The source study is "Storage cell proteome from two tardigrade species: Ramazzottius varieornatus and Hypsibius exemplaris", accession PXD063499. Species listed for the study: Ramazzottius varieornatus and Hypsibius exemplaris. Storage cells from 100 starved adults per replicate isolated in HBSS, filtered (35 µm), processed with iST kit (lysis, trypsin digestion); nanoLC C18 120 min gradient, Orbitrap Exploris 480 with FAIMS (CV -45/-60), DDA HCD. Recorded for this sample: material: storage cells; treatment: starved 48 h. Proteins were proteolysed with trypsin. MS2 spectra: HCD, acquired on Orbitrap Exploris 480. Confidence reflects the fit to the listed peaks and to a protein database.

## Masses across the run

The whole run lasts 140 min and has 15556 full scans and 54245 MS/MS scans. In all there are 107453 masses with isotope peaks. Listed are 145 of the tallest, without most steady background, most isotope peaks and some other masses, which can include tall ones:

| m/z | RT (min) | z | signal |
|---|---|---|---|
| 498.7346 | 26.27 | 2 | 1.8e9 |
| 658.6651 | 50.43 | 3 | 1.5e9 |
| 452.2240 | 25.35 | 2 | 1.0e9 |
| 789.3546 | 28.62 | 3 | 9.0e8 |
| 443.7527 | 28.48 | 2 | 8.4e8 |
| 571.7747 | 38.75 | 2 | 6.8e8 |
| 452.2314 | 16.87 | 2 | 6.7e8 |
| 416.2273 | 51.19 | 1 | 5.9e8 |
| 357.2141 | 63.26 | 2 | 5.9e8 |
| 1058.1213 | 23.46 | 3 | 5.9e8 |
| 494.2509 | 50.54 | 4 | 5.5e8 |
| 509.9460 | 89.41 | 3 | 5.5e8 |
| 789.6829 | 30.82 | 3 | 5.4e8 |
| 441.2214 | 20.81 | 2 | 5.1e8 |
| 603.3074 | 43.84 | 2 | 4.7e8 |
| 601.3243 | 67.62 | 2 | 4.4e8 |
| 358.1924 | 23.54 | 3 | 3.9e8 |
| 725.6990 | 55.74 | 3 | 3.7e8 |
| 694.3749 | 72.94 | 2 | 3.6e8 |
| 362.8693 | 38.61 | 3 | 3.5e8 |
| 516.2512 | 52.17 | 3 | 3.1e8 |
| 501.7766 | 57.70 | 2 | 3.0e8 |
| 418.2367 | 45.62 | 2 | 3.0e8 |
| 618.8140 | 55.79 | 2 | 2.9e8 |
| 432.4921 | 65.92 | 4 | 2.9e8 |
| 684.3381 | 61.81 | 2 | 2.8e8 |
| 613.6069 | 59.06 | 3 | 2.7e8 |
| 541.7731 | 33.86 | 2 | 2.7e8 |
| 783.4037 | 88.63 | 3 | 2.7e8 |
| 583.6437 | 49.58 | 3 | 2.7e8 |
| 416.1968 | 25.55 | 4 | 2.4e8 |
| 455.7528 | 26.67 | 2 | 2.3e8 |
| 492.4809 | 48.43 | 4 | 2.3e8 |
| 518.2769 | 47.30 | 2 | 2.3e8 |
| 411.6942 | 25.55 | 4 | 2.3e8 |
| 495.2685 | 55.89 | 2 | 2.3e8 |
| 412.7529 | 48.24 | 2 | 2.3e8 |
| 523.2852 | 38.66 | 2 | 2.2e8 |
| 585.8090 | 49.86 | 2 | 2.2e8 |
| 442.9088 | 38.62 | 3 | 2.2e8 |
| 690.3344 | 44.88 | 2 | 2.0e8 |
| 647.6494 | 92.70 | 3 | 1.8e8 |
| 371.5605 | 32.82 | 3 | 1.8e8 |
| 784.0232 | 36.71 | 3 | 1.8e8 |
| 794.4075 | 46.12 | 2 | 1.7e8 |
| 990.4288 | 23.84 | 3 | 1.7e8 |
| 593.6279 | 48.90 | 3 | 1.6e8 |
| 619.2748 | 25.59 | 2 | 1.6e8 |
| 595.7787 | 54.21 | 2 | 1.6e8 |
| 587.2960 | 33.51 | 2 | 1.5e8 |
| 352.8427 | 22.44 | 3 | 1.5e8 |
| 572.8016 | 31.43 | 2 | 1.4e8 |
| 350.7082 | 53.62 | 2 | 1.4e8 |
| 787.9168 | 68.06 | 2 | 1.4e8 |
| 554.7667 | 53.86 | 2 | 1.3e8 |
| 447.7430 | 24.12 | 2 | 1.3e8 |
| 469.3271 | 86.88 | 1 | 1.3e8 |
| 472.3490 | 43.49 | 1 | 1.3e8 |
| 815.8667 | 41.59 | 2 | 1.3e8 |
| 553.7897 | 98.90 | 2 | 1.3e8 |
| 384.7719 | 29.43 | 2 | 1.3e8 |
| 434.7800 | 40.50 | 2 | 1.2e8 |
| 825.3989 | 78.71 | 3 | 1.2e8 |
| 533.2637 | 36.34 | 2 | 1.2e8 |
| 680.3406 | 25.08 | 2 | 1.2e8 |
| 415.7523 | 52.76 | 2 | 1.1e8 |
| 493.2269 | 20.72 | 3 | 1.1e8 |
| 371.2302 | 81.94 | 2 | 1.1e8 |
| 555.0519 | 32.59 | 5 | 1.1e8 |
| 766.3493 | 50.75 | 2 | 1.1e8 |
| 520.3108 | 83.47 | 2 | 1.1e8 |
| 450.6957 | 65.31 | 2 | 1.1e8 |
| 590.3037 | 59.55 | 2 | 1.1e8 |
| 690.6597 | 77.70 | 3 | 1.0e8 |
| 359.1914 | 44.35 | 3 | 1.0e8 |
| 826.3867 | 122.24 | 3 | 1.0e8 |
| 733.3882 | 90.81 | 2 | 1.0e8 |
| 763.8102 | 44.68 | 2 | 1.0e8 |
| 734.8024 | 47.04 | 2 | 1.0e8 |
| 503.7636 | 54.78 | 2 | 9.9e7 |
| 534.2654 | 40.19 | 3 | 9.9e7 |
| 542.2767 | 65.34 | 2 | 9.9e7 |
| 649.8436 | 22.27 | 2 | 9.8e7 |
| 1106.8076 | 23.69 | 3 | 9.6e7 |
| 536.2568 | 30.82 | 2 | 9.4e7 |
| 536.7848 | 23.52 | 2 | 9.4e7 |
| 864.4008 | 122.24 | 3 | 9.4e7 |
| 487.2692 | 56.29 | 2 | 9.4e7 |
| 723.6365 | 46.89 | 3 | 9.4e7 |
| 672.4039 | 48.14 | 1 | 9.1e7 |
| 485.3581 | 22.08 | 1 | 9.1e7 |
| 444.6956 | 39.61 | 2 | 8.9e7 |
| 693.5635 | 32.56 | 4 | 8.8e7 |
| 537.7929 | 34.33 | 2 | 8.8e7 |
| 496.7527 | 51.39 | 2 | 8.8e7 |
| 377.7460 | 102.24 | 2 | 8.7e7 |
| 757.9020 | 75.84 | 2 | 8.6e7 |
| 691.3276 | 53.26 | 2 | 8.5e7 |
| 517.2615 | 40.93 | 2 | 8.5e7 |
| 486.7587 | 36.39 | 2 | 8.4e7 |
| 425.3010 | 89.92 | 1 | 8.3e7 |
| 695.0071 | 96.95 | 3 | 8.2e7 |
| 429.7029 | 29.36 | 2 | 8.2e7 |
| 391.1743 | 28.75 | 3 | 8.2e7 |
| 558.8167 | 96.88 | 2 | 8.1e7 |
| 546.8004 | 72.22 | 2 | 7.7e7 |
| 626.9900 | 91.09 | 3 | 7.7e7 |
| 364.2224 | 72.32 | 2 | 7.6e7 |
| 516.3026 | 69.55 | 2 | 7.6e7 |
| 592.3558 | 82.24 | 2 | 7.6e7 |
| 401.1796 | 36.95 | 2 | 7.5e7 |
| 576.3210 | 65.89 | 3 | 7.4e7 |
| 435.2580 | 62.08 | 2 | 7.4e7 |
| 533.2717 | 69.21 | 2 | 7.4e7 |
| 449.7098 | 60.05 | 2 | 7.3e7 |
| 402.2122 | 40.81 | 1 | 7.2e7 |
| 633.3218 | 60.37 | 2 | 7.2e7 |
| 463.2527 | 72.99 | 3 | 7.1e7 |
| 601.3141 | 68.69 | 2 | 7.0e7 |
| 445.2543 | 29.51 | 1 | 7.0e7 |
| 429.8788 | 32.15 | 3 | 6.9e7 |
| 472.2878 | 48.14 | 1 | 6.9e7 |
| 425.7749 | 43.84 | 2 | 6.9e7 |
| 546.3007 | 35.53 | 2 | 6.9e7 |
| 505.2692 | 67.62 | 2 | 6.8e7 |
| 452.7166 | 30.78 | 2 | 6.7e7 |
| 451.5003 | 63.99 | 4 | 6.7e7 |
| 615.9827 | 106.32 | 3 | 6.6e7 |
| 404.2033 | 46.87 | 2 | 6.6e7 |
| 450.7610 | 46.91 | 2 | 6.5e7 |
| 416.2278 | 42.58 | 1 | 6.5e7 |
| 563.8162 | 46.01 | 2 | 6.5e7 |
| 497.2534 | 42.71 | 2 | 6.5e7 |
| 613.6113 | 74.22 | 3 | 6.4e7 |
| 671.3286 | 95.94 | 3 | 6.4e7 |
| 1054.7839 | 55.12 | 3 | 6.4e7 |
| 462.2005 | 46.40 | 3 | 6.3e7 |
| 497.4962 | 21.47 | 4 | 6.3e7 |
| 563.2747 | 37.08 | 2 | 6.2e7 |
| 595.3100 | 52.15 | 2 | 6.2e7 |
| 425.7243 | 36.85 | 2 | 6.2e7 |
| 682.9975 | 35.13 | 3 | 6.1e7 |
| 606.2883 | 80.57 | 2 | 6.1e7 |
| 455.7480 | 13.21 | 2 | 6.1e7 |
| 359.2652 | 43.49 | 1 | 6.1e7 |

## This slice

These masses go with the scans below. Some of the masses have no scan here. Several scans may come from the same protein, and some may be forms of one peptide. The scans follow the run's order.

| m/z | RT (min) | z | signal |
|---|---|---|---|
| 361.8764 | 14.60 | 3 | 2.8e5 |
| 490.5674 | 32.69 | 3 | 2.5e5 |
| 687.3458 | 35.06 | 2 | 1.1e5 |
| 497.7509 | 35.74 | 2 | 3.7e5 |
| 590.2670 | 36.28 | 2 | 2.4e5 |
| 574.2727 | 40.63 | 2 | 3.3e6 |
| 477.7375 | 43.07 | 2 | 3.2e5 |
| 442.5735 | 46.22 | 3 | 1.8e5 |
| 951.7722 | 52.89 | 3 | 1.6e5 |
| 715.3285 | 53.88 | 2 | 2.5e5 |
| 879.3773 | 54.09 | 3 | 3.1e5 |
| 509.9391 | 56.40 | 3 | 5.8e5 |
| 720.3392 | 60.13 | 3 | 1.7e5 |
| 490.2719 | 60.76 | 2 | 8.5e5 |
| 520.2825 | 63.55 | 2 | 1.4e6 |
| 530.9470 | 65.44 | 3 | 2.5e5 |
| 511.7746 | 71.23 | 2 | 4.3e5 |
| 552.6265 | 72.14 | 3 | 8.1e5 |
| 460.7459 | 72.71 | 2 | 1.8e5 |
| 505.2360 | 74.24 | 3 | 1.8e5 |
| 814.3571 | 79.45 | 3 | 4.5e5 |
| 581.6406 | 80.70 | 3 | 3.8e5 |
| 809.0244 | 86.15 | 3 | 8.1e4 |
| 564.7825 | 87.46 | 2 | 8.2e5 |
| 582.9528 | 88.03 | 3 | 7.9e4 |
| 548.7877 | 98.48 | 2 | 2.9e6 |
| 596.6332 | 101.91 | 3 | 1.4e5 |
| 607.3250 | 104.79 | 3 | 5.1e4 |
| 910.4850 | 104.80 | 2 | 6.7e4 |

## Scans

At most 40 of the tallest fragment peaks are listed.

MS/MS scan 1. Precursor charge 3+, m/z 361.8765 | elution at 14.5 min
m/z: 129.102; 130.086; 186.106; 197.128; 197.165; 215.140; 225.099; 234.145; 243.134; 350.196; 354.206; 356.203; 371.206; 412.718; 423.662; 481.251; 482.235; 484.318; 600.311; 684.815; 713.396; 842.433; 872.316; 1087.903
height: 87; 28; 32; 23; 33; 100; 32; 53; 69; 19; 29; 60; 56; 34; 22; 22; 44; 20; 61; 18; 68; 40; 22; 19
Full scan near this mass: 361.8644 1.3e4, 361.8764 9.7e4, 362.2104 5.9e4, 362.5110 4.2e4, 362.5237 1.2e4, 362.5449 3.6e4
Hits: {"KLEITQHSK": "tentative", "KIEITQHSK": "tentative"}
I/L variants: identical fragment masses.
From: 60S ribosomal protein L37a (RvY_00120-2, A0A1D1UM71)
Explained peaks for the first candidate:
234.145 → y2
371.206 → y3
186.106 → y3++
600.311 → y5
713.396 → y6
842.433 → y7
484.318 → b4
129.102 → y1-H2O
130.086 → y1-NH3
481.251 → y4-H2O
482.235 → y4-NH3
412.718 → y7-H2O++
354.206 → b3-NH3
356.203 → precursor-NH3+++
197.128 → internal IT-H2O
215.140 → internal IT
225.099 → internal HS
243.134 → internal LE

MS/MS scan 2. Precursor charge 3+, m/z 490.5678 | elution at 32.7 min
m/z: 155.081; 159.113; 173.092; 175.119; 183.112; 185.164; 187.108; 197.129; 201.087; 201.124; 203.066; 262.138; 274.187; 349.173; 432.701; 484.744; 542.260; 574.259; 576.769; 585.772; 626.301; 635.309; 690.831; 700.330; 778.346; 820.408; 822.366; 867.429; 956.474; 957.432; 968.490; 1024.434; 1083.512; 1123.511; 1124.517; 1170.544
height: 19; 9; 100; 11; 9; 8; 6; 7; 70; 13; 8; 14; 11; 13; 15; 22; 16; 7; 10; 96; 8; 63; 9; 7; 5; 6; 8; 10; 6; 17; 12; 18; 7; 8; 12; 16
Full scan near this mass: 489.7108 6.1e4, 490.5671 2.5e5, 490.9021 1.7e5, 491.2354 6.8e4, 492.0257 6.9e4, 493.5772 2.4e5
Hits: {"AEVSDTNRFTSDK": "confident"}
From: Secreted protein (RvY_12764-1, A0A1D1VKM5)
Explained peaks:
262.138 → y2
349.173 → y3
867.429 → y7
968.490 → y8
484.744 → y8++
1083.512 → y9
542.260 → y9++
1170.544 → y10
585.772 → y10++
635.309 → y11++
201.087 → b2
576.769 → y10-H2O++
626.301 → y11-H2O++
690.831 → y12-H2O++
173.092 → a2
159.113 → internal VS-CO
187.108 → internal VS
203.066 → internal SD

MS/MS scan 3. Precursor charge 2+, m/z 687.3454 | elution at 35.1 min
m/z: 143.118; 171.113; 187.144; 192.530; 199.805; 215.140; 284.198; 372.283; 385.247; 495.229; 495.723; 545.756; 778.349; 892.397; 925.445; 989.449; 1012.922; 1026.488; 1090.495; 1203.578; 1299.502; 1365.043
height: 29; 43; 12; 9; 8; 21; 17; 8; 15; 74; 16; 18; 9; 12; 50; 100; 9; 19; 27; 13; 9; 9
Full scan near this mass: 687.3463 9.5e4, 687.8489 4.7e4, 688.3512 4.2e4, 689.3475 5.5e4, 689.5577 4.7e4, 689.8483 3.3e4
Hits: {"AVLTPNQM[Oxidation]EAQR": "fairly confident"}
From: ATP-dependent (S)-NAD(P)H-hydrate dehydratase (RvY_02671-1, A0A1D1ULB3)
Explained peaks:
778.349 → y6
892.397 → y7
989.449 → y8
495.229 → y8++
1090.495 → y9
545.756 → y9++
1203.578 → y10
171.113 → b2
284.198 → b3
385.247 → b4
925.445 → y8-CH4SO
143.118 → a2
187.144 → internal LT-CO
215.140 → internal LT

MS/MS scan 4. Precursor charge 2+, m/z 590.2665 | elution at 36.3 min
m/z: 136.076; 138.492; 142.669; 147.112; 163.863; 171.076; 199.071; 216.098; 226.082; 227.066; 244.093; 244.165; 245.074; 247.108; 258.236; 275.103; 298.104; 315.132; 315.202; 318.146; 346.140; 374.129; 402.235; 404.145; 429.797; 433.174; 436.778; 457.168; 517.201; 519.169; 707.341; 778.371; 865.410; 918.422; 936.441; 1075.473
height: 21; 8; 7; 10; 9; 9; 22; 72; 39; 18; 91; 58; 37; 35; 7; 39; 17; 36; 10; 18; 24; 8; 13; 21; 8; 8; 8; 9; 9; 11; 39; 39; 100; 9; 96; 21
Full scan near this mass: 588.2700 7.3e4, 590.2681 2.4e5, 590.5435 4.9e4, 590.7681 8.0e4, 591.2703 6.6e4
Hits: {"NEASASW[Dioxidation]SAPK": "fairly confident"}
From: Secreted protein (RvY_12764-1, A0A1D1VKM5)
Explained peaks:
147.112 → y1
244.165 → y2
315.202 → y3
402.235 → y4
707.341 → y6
778.371 → y7
865.410 → y8
936.441 → y9
244.093 → b2
315.132 → b3
918.422 → y9-H2O
226.082 → b2-H2O
227.066 → b2-NH3
298.104 → b3-NH3
216.098 → a2

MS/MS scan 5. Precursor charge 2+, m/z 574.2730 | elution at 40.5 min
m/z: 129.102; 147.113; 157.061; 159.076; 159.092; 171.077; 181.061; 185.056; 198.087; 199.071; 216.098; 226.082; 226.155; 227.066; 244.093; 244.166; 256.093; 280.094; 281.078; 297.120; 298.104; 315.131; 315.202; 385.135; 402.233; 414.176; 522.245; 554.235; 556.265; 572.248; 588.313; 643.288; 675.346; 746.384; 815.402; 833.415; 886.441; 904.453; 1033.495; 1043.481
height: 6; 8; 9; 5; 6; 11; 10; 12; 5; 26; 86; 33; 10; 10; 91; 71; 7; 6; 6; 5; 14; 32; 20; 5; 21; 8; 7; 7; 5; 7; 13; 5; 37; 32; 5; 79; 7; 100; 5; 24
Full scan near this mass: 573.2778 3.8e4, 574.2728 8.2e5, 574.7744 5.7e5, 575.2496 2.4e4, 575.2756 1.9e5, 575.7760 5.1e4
Against scan 4, the neutral mass is about 31.99 Da lighter. Shared peaks include that scan's b2, b3, y1, y2, y3 and y4. Shifted by that mass: that scan's y6 to 675.346, y7 to 746.384, y8 to 833.415, y9 to 904.453.
Hits: {"NEASASWSAPK": "confident"}
From: Secreted protein (RvY_12764-1, A0A1D1VKM5)
Explained peaks:
147.113 → y1
244.166 → y2
315.202 → y3
402.233 → y4
588.313 → y5
675.346 → y6
746.384 → y7
833.415 → y8
904.453 → y9
1033.495 → y10
244.093 → b2
315.131 → b3
129.102 → y1-H2O
226.155 → y2-H2O
815.402 → y8-H2O
886.441 → y9-H2O
226.082 → b2-H2O
227.066 → b2-NH3
297.120 → b3-H2O
298.104 → b3-NH3
385.135 → b4-NH3
216.098 → a2
159.076 → internal AS
159.092 → W immonium

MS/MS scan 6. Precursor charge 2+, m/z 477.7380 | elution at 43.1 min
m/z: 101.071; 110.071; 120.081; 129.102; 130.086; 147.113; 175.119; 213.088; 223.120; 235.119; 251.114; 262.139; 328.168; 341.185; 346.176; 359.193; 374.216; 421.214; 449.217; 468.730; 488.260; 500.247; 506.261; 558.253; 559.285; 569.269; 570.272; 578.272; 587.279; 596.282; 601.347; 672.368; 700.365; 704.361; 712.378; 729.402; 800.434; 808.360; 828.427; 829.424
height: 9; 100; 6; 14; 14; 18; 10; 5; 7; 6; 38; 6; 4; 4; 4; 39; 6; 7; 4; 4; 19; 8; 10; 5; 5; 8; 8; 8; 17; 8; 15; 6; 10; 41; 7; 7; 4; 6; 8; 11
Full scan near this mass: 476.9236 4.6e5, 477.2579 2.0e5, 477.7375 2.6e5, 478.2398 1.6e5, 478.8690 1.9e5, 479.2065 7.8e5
Hits: {"[Acetyl]-AHPTFPDK": "confident"}
From: OCIA domain-containing protein (RvY_15442-1, A0A1D1VUY3)
Explained peaks:
147.113 → y1
262.139 → y2
359.193 → y3
506.261 → y4
704.361 → y6
421.214 → y7++
251.114 → b2
449.217 → b4
596.282 → b5
808.360 → b7
129.102 → y1-H2O
130.086 → y1-NH3
341.185 → y3-H2O
578.272 → b5-H2O
223.120 → a2
468.730 → precursor-H2O++
213.088 → internal PD
235.119 → internal HP
328.168 → internal PTF-H2O
346.176 → internal PTF
558.253 → internal PTFPD
110.071 → H immonium
120.081 → F immonium
Likely co-fragmented peptide: RDVESLQINAQR [z=3] - y1 175.119, y3 374.216, y4 488.260, b4 500.247, b5 587.279, b6 700.365, y6 729.402

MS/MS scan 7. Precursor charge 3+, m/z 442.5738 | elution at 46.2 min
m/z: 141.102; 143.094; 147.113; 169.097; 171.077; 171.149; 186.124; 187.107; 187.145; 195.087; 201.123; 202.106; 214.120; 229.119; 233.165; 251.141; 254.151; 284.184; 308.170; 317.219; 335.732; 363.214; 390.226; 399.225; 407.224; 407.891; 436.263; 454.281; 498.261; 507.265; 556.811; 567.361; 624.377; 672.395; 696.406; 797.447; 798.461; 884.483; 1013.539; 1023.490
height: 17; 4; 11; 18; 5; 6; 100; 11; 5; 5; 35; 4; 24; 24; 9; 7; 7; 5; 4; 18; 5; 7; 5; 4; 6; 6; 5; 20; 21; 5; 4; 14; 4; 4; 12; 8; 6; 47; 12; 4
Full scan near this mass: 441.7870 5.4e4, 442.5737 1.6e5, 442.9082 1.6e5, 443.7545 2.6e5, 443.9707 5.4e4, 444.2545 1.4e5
Hits: {"NVVESTEIHGLK": "confident"}
From: ATP-dependent (S)-NAD(P)H-hydrate dehydratase (RvY_02671-1, A0A1D1ULB3)
Explained peaks:
147.113 → y1
317.219 → y3
454.281 → y4
567.361 → y5
284.184 → y5++
696.406 → y6
797.447 → y7
399.225 → y7++
884.483 → y8
1013.539 → y9
507.265 → y9++
556.811 → y10++
214.120 → b2
436.263 → y4-H2O
390.226 → y7-H2O++
498.261 → y9-H2O++
186.124 → a2
195.087 → internal HG
201.123 → internal VE-CO
229.119 → internal VE
308.170 → internal IHG

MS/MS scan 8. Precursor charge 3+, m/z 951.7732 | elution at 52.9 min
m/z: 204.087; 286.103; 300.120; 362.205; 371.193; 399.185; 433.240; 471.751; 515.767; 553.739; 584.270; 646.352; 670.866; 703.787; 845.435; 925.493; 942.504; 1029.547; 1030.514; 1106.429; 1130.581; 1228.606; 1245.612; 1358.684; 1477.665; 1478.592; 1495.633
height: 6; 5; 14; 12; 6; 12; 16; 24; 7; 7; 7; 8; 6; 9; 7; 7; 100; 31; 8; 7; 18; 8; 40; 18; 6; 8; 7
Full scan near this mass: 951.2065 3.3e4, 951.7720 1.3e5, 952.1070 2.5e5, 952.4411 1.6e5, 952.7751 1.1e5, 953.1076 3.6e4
Hits: {"ETSVGQSSSNESSSGAIDTSPAQNVAGGTK": "fairly confident"}
From: PPM-type phosphatase domain-containing protein (RvY_17931-1, A0A1D1W5V6)
Explained peaks:
362.205 → y4
433.240 → y5
646.352 → y7
845.435 → y9
942.504 → y10
471.751 → y10++
1029.547 → y11
1130.581 → y12
1245.612 → y13
1358.684 → y14
1495.633 → b16
300.120 → b3-H2O
399.185 → b4-H2O
584.270 → b6-H2O
1478.592 → b16-NH3

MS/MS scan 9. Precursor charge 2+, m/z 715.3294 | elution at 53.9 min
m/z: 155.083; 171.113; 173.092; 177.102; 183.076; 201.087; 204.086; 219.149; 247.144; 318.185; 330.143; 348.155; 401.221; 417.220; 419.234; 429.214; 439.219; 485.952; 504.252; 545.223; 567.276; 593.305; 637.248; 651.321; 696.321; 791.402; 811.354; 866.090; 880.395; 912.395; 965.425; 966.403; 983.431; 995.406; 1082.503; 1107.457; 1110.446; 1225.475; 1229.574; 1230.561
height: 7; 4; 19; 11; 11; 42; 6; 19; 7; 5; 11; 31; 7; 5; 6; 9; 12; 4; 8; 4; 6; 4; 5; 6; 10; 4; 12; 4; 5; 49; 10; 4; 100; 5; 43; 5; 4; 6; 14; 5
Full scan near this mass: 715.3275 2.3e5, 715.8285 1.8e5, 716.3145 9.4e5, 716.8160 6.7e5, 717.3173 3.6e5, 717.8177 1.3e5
Hits: {"EAFVATDEQYEK": "confident"}
From: PPM-type phosphatase domain-containing protein (RvY_17931-1, A0A1D1W5V6)
Explained peaks:
439.219 → y3
567.276 → y4
696.321 → y5
811.354 → y6
912.395 → y7
983.431 → y8
1082.503 → y9
1229.574 → y10
201.087 → b2
348.155 → b3
965.425 → y8-H2O
966.403 → y8-NH3
183.076 → b2-H2O
330.143 → b3-H2O
429.214 → b4-H2O
173.092 → a2
171.113 → internal VA
219.149 → internal FV-CO
247.144 → internal FV

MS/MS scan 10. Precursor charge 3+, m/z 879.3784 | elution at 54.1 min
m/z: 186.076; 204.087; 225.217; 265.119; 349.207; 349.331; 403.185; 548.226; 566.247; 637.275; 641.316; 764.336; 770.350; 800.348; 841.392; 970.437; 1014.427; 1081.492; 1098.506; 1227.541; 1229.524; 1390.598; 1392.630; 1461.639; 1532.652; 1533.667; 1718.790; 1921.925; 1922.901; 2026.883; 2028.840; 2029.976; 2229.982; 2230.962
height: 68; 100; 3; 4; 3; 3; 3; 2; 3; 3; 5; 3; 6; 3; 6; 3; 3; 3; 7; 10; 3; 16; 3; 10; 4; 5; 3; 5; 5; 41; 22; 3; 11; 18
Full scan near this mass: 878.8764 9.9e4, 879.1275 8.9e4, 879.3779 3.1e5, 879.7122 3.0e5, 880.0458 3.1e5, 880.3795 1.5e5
Hits: not identified

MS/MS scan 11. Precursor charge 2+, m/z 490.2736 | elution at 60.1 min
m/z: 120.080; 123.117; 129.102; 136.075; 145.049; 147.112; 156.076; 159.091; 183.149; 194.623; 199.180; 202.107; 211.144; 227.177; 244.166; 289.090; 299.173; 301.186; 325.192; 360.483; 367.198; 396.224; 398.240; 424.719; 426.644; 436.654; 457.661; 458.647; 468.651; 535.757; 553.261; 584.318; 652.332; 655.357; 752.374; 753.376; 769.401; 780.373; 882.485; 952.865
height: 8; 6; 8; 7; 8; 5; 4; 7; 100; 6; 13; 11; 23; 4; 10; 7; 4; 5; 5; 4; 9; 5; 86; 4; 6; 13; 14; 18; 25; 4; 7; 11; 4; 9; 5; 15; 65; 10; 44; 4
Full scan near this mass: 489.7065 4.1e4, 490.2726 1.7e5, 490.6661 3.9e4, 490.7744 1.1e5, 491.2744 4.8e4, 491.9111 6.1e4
Hits: {"PLNAWPGPK": "confident"}
From: Secreted protein (RvY_12764-1, A0A1D1VKM5)
Explained peaks:
147.112 → y1
244.166 → y2
301.186 → y3
398.240 → y4
584.318 → y5
655.357 → y6
769.401 → y7
882.485 → y8
211.144 → b2
396.224 → b4
129.102 → y1-H2O
752.374 → y7-NH3
183.149 → a2
299.173 → internal LNA
159.091 → W immonium

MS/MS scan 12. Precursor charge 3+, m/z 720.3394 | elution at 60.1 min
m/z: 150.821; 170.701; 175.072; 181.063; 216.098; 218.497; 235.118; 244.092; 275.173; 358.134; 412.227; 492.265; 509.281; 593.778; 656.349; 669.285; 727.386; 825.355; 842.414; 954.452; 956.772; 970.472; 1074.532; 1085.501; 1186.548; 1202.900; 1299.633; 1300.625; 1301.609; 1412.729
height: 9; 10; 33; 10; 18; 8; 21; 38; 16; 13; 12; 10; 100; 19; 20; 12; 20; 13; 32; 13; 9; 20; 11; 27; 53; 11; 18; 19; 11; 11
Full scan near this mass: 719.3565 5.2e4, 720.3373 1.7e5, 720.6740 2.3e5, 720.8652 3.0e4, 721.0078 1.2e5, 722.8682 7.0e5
Hits: {"SSSQNDQLLTDQDAFPHQK": "confident"}
From: PPM-type phosphatase domain-containing protein (RvY_17931-1, A0A1D1W5V6)
Explained peaks:
275.173 → y2
412.227 → y3
509.281 → y4
656.349 → y5
727.386 → y6
842.414 → y7
970.472 → y8
1085.501 → y9
1186.548 → y10
593.778 → y10++
1299.633 → y11
1412.729 → y12
175.072 → b2
492.265 → y4-NH3
244.092 → b3-H2O
216.098 → internal SQ
235.118 → internal PH
358.134 → internal QND
1300.625 → y11 isotope

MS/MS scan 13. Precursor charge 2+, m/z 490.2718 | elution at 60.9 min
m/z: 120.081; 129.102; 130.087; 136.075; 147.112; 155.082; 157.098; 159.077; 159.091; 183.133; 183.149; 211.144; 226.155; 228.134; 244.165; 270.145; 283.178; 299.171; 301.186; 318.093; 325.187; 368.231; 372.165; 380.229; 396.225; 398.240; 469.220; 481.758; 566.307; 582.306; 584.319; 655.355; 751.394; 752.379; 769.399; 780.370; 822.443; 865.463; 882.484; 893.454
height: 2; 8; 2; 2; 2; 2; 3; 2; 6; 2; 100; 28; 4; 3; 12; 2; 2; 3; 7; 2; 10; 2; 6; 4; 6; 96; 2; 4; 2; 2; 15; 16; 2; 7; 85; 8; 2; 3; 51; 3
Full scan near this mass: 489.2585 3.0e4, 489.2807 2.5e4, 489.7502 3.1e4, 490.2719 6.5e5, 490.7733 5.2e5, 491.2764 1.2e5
The same precursor as scan 11. The peaks in common include that scan's y1, y2, y3, y4, y5, y6, y7 and y8.
Hits: {"PLNAWPGPK": "confident"}
From: Secreted protein (RvY_12764-1, A0A1D1VKM5)
Explained peaks:
147.112 → y1
244.165 → y2
301.186 → y3
398.240 → y4
584.319 → y5
655.355 → y6
769.399 → y7
882.484 → y8
211.144 → b2
325.187 → b3
396.225 → b4
582.306 → b5
129.102 → y1-H2O
130.087 → y1-NH3
226.155 → y2-H2O
283.178 → y3-H2O
380.229 → y4-H2O
752.379 → y7-NH3
865.463 → y8-NH3
183.149 → a2
368.231 → a4
481.758 → precursor-NH3++
155.082 → internal PG
228.134 → internal LN
299.171 → internal LNA
372.165 → internal NAW
469.220 → internal NAWP
159.091 → W immonium

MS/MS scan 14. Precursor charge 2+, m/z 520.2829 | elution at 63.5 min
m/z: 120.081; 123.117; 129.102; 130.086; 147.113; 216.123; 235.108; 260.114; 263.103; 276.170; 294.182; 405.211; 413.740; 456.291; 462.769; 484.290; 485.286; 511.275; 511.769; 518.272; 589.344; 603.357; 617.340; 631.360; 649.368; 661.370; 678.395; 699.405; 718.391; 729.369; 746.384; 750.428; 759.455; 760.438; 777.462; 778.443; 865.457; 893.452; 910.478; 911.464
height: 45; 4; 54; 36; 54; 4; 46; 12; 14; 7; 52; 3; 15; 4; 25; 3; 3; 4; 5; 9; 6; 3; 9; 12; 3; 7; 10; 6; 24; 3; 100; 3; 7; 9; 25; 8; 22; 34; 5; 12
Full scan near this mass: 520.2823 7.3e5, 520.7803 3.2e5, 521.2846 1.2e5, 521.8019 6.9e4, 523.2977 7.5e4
Hits: {"DFVRVEFK": "confident"}
From: Secreted protein (RvY_12764-1, A0A1D1VKM5)
Explained peaks:
147.113 → y1
294.182 → y2
678.395 → y5
777.462 → y6
462.769 → y7++
263.103 → b2
518.272 → b4
617.340 → b5
746.384 → b6
893.452 → b7
129.102 → y1-H2O
130.086 → y1-NH3
276.170 → y2-H2O
405.211 → y3-H2O
661.370 → y5-NH3
759.455 → y6-H2O
760.438 → y6-NH3
235.108 → a2
589.344 → a5
718.391 → a6
865.457 → a7
511.275 → precursor-H2O++
511.769 → precursor-NH3++
484.290 → internal VRVE
120.081 → F immonium

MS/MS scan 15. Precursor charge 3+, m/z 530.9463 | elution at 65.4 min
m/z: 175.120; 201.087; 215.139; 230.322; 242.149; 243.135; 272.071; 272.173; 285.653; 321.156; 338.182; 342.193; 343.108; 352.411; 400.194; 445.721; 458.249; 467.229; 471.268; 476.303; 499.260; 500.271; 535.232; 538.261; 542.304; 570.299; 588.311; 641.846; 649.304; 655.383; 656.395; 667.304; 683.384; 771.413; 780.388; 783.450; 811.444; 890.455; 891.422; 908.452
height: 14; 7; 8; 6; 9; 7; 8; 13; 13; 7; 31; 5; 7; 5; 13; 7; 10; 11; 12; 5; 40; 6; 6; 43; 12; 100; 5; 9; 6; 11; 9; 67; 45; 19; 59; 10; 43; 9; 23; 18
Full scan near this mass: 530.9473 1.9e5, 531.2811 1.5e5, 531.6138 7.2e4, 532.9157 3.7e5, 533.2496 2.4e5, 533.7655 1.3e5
Hits: {"RENVALQLEAEYR": "confident"}
From: ATP synthase subunit b (RvY_12068-1, A0A1D1VIA0)
Explained peaks:
175.120 → y1
338.182 → y2
467.229 → y3
538.261 → y4
667.304 → y5
780.388 → y6
908.452 → y7
400.194 → b3
499.260 → b4
570.299 → b5
285.653 → b5++
683.384 → b6
342.193 → b6++
811.444 → b7
321.156 → y2-NH3
891.422 → y7-NH3
445.721 → y7-H2O++
471.268 → a4
542.304 → a5
783.450 → a7
201.087 → internal EA
215.139 → internal LE-CO
242.149 → internal LQ
243.135 → internal LE

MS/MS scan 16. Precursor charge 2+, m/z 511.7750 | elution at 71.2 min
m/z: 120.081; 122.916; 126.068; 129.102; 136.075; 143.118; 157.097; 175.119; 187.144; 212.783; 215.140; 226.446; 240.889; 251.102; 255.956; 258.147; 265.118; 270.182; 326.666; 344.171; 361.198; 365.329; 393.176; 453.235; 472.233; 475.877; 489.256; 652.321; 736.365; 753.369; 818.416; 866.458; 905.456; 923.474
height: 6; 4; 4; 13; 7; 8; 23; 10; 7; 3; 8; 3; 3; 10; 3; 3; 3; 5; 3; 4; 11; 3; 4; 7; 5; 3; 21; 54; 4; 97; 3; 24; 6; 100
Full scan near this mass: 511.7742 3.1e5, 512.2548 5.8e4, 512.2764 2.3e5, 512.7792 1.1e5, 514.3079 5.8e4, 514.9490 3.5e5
Hits: {"VGLTYQWR": "confident"}
From: Secreted protein (RvY_12764-1, A0A1D1VKM5)
Explained peaks:
175.119 → y1
361.198 → y2
489.256 → y3
652.321 → y4
326.666 → y4++
753.369 → y5
866.458 → y6
923.474 → y7
157.097 → b2
270.182 → b3
344.171 → y2-NH3
472.233 → y3-NH3
905.456 → y7-H2O
453.235 → y7-H2O++
129.102 → a2
187.144 → internal LT-CO
215.140 → internal LT
265.118 → internal TY
393.176 → internal TYQ
136.075 → Y immonium

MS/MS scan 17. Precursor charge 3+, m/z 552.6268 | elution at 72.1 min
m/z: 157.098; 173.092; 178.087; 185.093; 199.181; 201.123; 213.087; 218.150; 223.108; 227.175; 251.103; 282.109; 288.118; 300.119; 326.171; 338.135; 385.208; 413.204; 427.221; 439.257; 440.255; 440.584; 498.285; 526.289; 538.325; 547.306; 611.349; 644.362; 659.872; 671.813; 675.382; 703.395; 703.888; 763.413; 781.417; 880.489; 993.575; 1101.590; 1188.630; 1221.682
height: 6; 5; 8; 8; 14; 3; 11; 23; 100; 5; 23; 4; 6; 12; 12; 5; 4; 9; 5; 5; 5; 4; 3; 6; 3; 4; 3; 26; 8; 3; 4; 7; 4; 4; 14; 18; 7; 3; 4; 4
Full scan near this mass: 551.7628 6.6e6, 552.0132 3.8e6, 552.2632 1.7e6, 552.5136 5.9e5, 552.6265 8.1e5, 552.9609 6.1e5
Hits: {"SYSPDLIVHPTLDAK": "confident"}
From: ATP-dependent (S)-NAD(P)H-hydrate dehydratase (RvY_02671-1, A0A1D1ULB3)
Explained peaks:
218.150 → y2
547.306 → y5
644.362 → y6
781.417 → y7
880.489 → y8
993.575 → y9
1221.682 → y11
611.349 → y11++
659.872 → y12++
703.395 → y13++
251.103 → b2
338.135 → b3
201.123 → y2-NH3
763.413 → y7-H2O
223.108 → a2
157.098 → internal SP-CO
185.093 → internal SP
199.181 → internal LI-CO
213.087 → internal PD
227.175 → internal LI
282.109 → internal SPD-H2O
300.119 → internal SPD
326.171 → internal PDL
413.204 → internal SPDL
427.221 → internal PTLD
439.257 → internal PDLI
538.325 → internal PDLIV
675.382 → internal PDLIVH

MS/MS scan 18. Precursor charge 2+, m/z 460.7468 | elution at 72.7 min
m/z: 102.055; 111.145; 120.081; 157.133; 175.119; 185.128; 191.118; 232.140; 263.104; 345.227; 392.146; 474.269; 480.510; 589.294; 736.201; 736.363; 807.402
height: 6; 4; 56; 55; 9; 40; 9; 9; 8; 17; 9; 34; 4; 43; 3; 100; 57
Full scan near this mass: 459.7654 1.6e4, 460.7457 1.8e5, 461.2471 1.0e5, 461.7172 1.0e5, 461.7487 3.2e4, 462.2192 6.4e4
Hits: {"LAFDELGR": "confident"}
From: ATP-dependent (S)-NAD(P)H-hydrate dehydratase (RvY_02671-1, A0A1D1ULB3)
Explained peaks:
175.119 → y1
232.140 → y2
345.227 → y3
474.269 → y4
589.294 → y5
736.363 → y6
807.402 → y7
185.128 → b2
157.133 → a2
263.104 → internal FD
392.146 → internal FDE
102.055 → E immonium
120.081 → F immonium

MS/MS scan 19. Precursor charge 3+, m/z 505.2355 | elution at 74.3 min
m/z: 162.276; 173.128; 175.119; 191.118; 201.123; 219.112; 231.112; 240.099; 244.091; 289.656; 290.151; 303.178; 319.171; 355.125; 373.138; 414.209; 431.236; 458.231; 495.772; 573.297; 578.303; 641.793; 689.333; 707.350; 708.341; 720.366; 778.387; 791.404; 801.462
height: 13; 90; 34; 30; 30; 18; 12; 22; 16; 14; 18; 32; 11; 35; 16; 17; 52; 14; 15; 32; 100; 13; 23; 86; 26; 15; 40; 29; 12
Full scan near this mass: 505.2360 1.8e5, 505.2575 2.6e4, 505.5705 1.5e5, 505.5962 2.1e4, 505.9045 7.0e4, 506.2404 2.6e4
Hits: {"SLEQDYAEFQQR": "confident"}
From: PPM-type phosphatase domain-containing protein (RvY_17931-1, A0A1D1W5V6)
Explained peaks:
175.119 → y1
303.178 → y2
431.236 → y3
578.303 → y4
289.656 → y4++
707.350 → y5
778.387 → y6
201.123 → b2
414.209 → y3-NH3
689.333 → y5-H2O
173.128 → a2
244.091 → internal QD
355.125 → internal EQD-H2O
373.138 → internal EQD

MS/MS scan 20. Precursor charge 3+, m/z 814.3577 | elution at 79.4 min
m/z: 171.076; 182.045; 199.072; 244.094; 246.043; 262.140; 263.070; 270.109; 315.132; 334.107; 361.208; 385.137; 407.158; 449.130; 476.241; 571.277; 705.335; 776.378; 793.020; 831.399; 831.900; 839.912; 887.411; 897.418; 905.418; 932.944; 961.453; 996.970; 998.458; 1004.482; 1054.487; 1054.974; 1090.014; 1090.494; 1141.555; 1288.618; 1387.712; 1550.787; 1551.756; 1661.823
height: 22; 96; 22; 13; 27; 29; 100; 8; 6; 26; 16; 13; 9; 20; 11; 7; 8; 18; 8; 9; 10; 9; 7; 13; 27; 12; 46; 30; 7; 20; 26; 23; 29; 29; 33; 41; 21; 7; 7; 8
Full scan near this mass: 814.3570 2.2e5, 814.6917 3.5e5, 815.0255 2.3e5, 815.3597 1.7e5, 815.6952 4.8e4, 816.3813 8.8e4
Hits: {"DM[Oxidation]ADAGADQYVFHVEATQDVDK": "confident"}
From: Ribulose-phosphate 3-epimerase (RvY_09845-1, A0A1D1VAS4)
Explained peaks:
262.140 → y2
361.208 → y3
476.241 → y4
705.335 → y6
776.378 → y7
905.418 → y8
1004.482 → y9
1141.555 → y10
571.277 → y10++
1288.618 → y11
1387.712 → y12
839.912 → y14++
897.418 → y15++
932.944 → y16++
961.453 → y17++
996.970 → y18++
1054.487 → y19++
1090.014 → y20++
263.070 → b2
334.107 → b3
449.130 → b4
887.411 → y8-H2O
831.399 → y14-NH3++
199.072 → b2-CH4SO
270.109 → b3-CH4SO
385.137 → b4-CH4SO
793.020 → precursor-CH4SO+++
244.094 → internal DQ
315.132 → internal ADQ
407.158 → internal DQY
831.900 → y14-NH3++ isotope

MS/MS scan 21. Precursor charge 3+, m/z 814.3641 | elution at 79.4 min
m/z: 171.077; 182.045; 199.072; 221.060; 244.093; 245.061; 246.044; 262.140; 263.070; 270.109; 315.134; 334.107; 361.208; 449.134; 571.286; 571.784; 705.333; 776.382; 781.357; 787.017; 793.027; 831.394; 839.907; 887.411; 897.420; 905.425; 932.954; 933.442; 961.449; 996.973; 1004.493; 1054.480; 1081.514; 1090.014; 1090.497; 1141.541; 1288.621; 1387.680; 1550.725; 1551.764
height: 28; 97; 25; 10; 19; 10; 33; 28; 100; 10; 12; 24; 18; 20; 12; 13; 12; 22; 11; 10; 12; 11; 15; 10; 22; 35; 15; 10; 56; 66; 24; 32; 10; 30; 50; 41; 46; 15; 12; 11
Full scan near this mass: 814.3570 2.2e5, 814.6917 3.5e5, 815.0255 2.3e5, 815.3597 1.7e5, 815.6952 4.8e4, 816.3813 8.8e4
The same precursor as scan 20 and at about the same time. Recurring here: that scan's y11, y14++, y15++, y16++, y17++, y18++, y19++ and y20++.
Hits: {"DM[Oxidation]ADAGADQYVFHVEATQDVDK": "fairly confident"}
From: Ribulose-phosphate 3-epimerase (RvY_09845-1, A0A1D1VAS4)
Explained peaks:
262.140 → y2
361.208 → y3
705.333 → y6
776.382 → y7
905.425 → y8
1004.493 → y9
1141.541 → y10
571.286 → y10++
1288.621 → y11
1387.680 → y12
1550.725 → y13
839.907 → y14++
897.420 → y15++
932.954 → y16++
961.449 → y17++
996.973 → y18++
1054.480 → y19++
1090.014 → y20++
263.070 → b2
334.107 → b3
449.134 → b4
887.411 → y8-H2O
831.394 → y14-NH3++
199.072 → b2-CH4SO
245.061 → b2-H2O
270.109 → b3-CH4SO
793.027 → precursor-CH4SO+++
244.093 → internal DQ
571.784 → y10++ isotope

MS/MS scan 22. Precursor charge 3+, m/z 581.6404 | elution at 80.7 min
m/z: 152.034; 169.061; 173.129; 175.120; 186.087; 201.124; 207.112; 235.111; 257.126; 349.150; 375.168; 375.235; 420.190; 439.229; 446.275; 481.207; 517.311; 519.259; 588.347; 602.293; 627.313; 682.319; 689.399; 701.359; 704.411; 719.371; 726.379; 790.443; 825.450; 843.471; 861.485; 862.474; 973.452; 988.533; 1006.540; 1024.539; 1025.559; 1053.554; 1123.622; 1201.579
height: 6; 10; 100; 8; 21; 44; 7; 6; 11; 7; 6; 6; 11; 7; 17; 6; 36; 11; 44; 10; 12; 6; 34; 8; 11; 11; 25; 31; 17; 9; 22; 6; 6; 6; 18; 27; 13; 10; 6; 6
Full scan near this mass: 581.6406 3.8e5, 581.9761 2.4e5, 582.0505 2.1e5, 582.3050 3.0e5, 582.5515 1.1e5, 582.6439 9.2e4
Hits: {"TVAGGAYVYATTAAATVR": "confident"}
From: 60S ribosomal protein L37a (RvY_00120-2, A0A1D1UM71)
Explained peaks:
175.120 → y1
375.235 → y3
446.275 → y4
517.311 → y5
588.347 → y6
689.399 → y7
790.443 → y8
861.485 → y9
1024.539 → y10
1123.622 → y11
201.124 → b2
719.371 → b8
843.471 → y9-H2O
1006.540 → y10-H2O
439.229 → b6-H2O
602.293 → b7-H2O
701.359 → b8-H2O
173.129 → a2
207.112 → internal AY-CO
235.111 → internal AY
257.126 → internal AGGA
349.150 → internal GGAY
Likely co-fragmented peptide: GQSNSDKPGSSIIDLVVEDHVK [z=4] - b2 186.087, y5 627.313, y6 726.379, y7 825.450, y9 1053.554

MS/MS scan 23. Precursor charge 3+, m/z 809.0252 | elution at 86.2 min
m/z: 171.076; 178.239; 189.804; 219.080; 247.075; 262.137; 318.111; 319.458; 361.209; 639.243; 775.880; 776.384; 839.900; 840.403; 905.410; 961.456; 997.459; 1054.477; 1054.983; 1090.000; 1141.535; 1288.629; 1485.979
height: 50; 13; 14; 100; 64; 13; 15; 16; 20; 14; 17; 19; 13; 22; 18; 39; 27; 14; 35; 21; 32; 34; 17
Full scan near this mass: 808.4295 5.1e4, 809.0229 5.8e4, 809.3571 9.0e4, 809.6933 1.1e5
Relative to scan 20, the neutral mass is about 16.00 Da lighter. Recurring here: scan 20's y7, y8, y10, y11, y14++, y17++, y19++ and y20++. Shifted by that mass: scan 20's b2 to 247.075, b3 to 318.111.
Hits: {"DMADAGADQYVFHVEATQDVDK": "confident"}
From: Ribulose-phosphate 3-epimerase (RvY_09845-1, A0A1D1VAS4)
Explained peaks:
262.137 → y2
361.209 → y3
776.384 → y7
905.410 → y8
1141.535 → y10
1288.629 → y11
775.880 → y13++
839.900 → y14++
961.456 → y17++
1054.477 → y19++
1090.000 → y20++
247.075 → b2
318.111 → b3
219.080 → a2
840.403 → y14++ isotope
1054.983 → y19++ isotope

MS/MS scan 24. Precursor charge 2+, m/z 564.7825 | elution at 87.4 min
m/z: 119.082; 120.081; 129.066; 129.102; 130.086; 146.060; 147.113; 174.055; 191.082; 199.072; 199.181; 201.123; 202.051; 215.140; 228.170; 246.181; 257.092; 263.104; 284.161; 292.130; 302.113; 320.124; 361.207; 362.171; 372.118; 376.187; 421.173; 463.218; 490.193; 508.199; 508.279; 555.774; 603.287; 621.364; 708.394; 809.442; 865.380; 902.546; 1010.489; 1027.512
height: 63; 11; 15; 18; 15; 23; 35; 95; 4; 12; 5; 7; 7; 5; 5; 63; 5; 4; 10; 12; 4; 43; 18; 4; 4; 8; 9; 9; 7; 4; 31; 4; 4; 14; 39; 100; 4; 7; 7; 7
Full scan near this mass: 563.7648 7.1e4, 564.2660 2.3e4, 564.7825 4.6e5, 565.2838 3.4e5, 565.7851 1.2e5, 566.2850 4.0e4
Hits: {"TW[Dioxidation]TSIFDVK": "fairly confident"}
From: Secreted protein (RvY_12764-1, A0A1D1VKM5)
Explained peaks:
147.113 → y1
246.181 → y2
361.207 → y3
508.279 → y4
621.364 → y5
708.394 → y6
809.442 → y7
1027.512 → y8
320.124 → b2
421.173 → b3
508.199 → b4
129.102 → y1-H2O
130.086 → y1-NH3
228.170 → y2-H2O
1010.489 → y8-NH3
302.113 → b2-H2O
490.193 → b4-H2O
603.287 → b5-H2O
865.380 → b7-H2O
292.130 → a2
555.774 → precursor-H2O++
201.123 → internal SI
263.104 → internal FD
362.171 → internal FDV
376.187 → internal IFD
463.218 → internal SIFD
120.081 → F immonium

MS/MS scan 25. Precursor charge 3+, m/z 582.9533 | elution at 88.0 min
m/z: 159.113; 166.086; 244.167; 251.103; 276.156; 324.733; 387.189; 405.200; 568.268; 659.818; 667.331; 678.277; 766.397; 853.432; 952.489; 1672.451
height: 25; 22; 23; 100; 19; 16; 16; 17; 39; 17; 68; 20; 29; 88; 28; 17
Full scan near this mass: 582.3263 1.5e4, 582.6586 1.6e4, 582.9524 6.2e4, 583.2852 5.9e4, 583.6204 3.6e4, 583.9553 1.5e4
Hits: {"DYSGTTAVVSVVYEEK": "fairly confident"}
From: PPM-type phosphatase domain-containing protein (RvY_17931-1, A0A1D1W5V6)
Explained peaks:
276.156 → y2
405.200 → y3
568.268 → y4
667.331 → y5
766.397 → y6
853.432 → y7
952.489 → y8
387.189 → y3-H2O
678.277 → b7-H2O
251.103 → a2

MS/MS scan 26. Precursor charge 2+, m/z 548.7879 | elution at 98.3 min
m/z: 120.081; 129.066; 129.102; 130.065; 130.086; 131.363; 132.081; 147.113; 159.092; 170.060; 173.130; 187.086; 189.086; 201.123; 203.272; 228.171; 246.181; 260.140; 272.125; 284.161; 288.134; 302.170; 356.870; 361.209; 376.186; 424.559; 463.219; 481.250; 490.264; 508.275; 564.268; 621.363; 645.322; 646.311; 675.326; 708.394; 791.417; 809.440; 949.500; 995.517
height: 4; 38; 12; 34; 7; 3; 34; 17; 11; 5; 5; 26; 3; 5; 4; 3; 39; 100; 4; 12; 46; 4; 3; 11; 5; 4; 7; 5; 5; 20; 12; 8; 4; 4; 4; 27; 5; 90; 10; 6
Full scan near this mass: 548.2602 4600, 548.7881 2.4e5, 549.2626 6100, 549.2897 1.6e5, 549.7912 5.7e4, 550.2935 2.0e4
Compared with scan 24, this peptide measures about 31.99 Da lighter. Shared peaks include that scan's y1, y2, y3, y4, y5, y6 and y7. Moved by the same mass: scan 24's b2 to 288.134, y8 to 995.517.
Hits: {"TWTSIFDVK": "confident"}
From: Secreted protein (RvY_12764-1, A0A1D1VKM5)
Explained peaks:
147.113 → y1
246.181 → y2
361.209 → y3
508.275 → y4
621.363 → y5
708.394 → y6
809.440 → y7
995.517 → y8
288.134 → b2
129.102 → y1-H2O
130.086 → y1-NH3
228.171 → y2-H2O
490.264 → y4-H2O
260.140 → a2
173.130 → internal SI-CO
189.086 → internal TS
201.123 → internal SI
284.161 → internal TSI-H2O
302.170 → internal TSI
376.186 → internal IFD
463.219 → internal SIFD
120.081 → F immonium
159.092 → W immonium

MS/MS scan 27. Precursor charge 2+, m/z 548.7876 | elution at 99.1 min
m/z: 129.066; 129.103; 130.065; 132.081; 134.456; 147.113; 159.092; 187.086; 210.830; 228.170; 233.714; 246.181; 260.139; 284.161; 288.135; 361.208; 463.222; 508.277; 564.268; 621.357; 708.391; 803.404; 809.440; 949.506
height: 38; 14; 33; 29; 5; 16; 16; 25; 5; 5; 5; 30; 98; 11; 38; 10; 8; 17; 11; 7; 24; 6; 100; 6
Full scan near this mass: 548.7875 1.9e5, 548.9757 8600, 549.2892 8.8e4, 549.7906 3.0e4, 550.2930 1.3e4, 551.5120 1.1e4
The same precursor as scan 26. The peaks in common include scan 26's b2, y1, y2, y3, y4, y5, y6 and y7.
Hits: {"TWTSIFDVK": "confident"}
From: Secreted protein (RvY_12764-1, A0A1D1VKM5)
Explained peaks:
147.113 → y1
246.181 → y2
361.208 → y3
508.277 → y4
621.357 → y5
708.391 → y6
809.440 → y7
288.135 → b2
129.103 → y1-H2O
228.170 → y2-H2O
260.139 → a2
463.222 → internal SIFD
159.092 → W immonium

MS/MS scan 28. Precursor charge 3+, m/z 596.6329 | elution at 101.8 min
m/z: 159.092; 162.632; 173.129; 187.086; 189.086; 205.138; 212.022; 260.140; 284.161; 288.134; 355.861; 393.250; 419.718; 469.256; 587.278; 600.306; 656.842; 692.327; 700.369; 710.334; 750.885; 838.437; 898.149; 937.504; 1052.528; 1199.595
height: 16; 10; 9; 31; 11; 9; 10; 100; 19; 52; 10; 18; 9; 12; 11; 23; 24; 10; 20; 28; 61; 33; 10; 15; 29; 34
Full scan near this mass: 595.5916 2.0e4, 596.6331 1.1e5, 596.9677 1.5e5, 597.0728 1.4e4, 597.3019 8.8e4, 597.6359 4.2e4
Compared with scan 26, this peptide measures about 691.32 Da heavier. Recurring here: scan 26's b2. Shifted by that mass: that scan's y1 to 838.437 (y7 here), y2 to 937.504 (y8 here), y3 to 1052.528 (y9 here), y4 to 1199.595 (y10 here).
Hits: {"TWTSIFDVKDSDFVK": "confident"}
From: Secreted protein (RvY_12764-1, A0A1D1VKM5)
Explained peaks:
393.250 → y3
710.334 → y6
838.437 → y7
419.718 → y7++
937.504 → y8
469.256 → y8++
1052.528 → y9
1199.595 → y10
600.306 → y10++
656.842 → y11++
700.369 → y12++
750.885 → y13++
288.134 → b2
692.327 → y6-H2O
260.140 → a2
189.086 → internal TS
159.092 → W immonium

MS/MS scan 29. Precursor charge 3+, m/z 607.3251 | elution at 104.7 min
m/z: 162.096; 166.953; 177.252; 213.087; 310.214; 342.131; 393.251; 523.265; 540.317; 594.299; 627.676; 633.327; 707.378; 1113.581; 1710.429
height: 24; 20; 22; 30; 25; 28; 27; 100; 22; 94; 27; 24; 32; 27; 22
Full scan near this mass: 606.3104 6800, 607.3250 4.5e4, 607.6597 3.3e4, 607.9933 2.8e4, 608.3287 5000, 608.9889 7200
Hits: {"LPVITFTPDEIAYQGR": "fairly confident"}
From: Perilipin (RvY_17475-1, A0A1D1W288)
Explained peaks:
523.265 → y4
594.299 → y5
707.378 → y6
310.214 → b3
1113.581 → b10
213.087 → internal PD
342.131 → internal PDE

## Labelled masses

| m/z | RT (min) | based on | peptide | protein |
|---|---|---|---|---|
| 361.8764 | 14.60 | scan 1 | KLEITQHSK (I or L uncertain) | 60S ribosomal protein L37a (A0A1D1UM71) |
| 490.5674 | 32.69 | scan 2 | AEVSDTNRFTSDK | Secreted protein (A0A1D1VKM5) |
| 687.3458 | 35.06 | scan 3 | AVLTPNQM[Oxidation]EAQR | ATP-dependent (S)-NAD(P)H-hydrate dehydratase (A0A1D1ULB3) |
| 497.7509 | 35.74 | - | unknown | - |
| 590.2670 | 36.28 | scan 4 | NEASASW[Dioxidation]SAPK | Secreted protein (A0A1D1VKM5) |
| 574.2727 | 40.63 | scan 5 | NEASASWSAPK | Secreted protein (A0A1D1VKM5) |
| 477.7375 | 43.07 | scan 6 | [Acetyl]-AHPTFPDK | OCIA domain-containing protein (A0A1D1VUY3) |
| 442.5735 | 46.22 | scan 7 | NVVESTEIHGLK | ATP-dependent (S)-NAD(P)H-hydrate dehydratase (A0A1D1ULB3) |
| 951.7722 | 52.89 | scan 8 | ETSVGQSSSNESSSGAIDTSPAQNVAGGTK | PPM-type phosphatase domain-containing protein (A0A1D1W5V6) |
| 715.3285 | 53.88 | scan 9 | EAFVATDEQYEK | PPM-type phosphatase domain-containing protein (A0A1D1W5V6) |
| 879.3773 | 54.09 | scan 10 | unknown | - |
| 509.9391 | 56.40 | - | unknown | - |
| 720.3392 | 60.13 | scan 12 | SSSQNDQLLTDQDAFPHQK | PPM-type phosphatase domain-containing protein (A0A1D1W5V6) |
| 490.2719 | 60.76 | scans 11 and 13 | PLNAWPGPK | Secreted protein (A0A1D1VKM5) |
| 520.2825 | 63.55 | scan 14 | DFVRVEFK | Secreted protein (A0A1D1VKM5) |
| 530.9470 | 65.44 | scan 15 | RENVALQLEAEYR | ATP synthase subunit b (A0A1D1VIA0) |
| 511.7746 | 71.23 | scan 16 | VGLTYQWR | Secreted protein (A0A1D1VKM5) |
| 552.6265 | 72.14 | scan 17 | SYSPDLIVHPTLDAK | ATP-dependent (S)-NAD(P)H-hydrate dehydratase (A0A1D1ULB3) |
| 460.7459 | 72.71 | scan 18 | LAFDELGR | ATP-dependent (S)-NAD(P)H-hydrate dehydratase (A0A1D1ULB3) |
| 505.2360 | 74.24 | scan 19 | SLEQDYAEFQQR | PPM-type phosphatase domain-containing protein (A0A1D1W5V6) |
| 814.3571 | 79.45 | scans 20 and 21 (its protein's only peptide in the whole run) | DM[Oxidation]ADAGADQYVFHVEATQDVDK | Ribulose-phosphate 3-epimerase (A0A1D1VAS4) (rests on one peptide) |
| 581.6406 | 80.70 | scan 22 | TVAGGAYVYATTAAATVR | 60S ribosomal protein L37a (A0A1D1UM71) |
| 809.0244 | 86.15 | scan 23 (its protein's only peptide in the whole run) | DMADAGADQYVFHVEATQDVDK | Ribulose-phosphate 3-epimerase (A0A1D1VAS4) (rests on one peptide) |
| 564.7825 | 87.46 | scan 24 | TW[Dioxidation]TSIFDVK | Secreted protein (A0A1D1VKM5) |
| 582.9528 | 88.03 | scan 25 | DYSGTTAVVSVVYEEK | PPM-type phosphatase domain-containing protein (A0A1D1W5V6) |
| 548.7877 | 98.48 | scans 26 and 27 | TWTSIFDVK | Secreted protein (A0A1D1VKM5) |
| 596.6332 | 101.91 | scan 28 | TWTSIFDVKDSDFVK | Secreted protein (A0A1D1VKM5) |
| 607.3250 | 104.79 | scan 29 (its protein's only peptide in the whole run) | LPVITFTPDEIAYQGR | Perilipin (A0A1D1W288) (rests on one peptide) |
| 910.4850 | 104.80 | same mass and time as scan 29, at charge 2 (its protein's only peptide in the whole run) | LPVITFTPDEIAYQGR | Perilipin (A0A1D1W288) (rests on one peptide) |

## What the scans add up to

- Scans 1 and 22: 2 peptides of 60S ribosomal protein L37a (RvY_00120-2, A0A1D1UM71). These scans cover residues 28-36 and 63-80 of its 92 residues.
- Scans 2, 4, 5, 11, 13, 14, 16, 24, 26, 27 and 28: 7 peptides of Secreted protein (RvY_12764-1, A0A1D1VKM5). These scans cover residues 17-24, 62-70, 75-89, 110-122, 138-148 and 159-166 of its 194 residues.
- Scans 3, 7, 17 and 18: 4 peptides of ATP-dependent (S)-NAD(P)H-hydrate dehydratase (RvY_02671-1, A0A1D1ULB3). These scans cover residues 76-90, 159-170, 215-226 and 283-290 of its 312 residues.
- Scans 8, 9, 12, 19 and 25: 5 peptides of PPM-type phosphatase domain-containing protein (RvY_17931-1, A0A1D1W5V6). These scans cover residues 261-272, 279-294, 633-663 and 951-980 of its 1214 residues.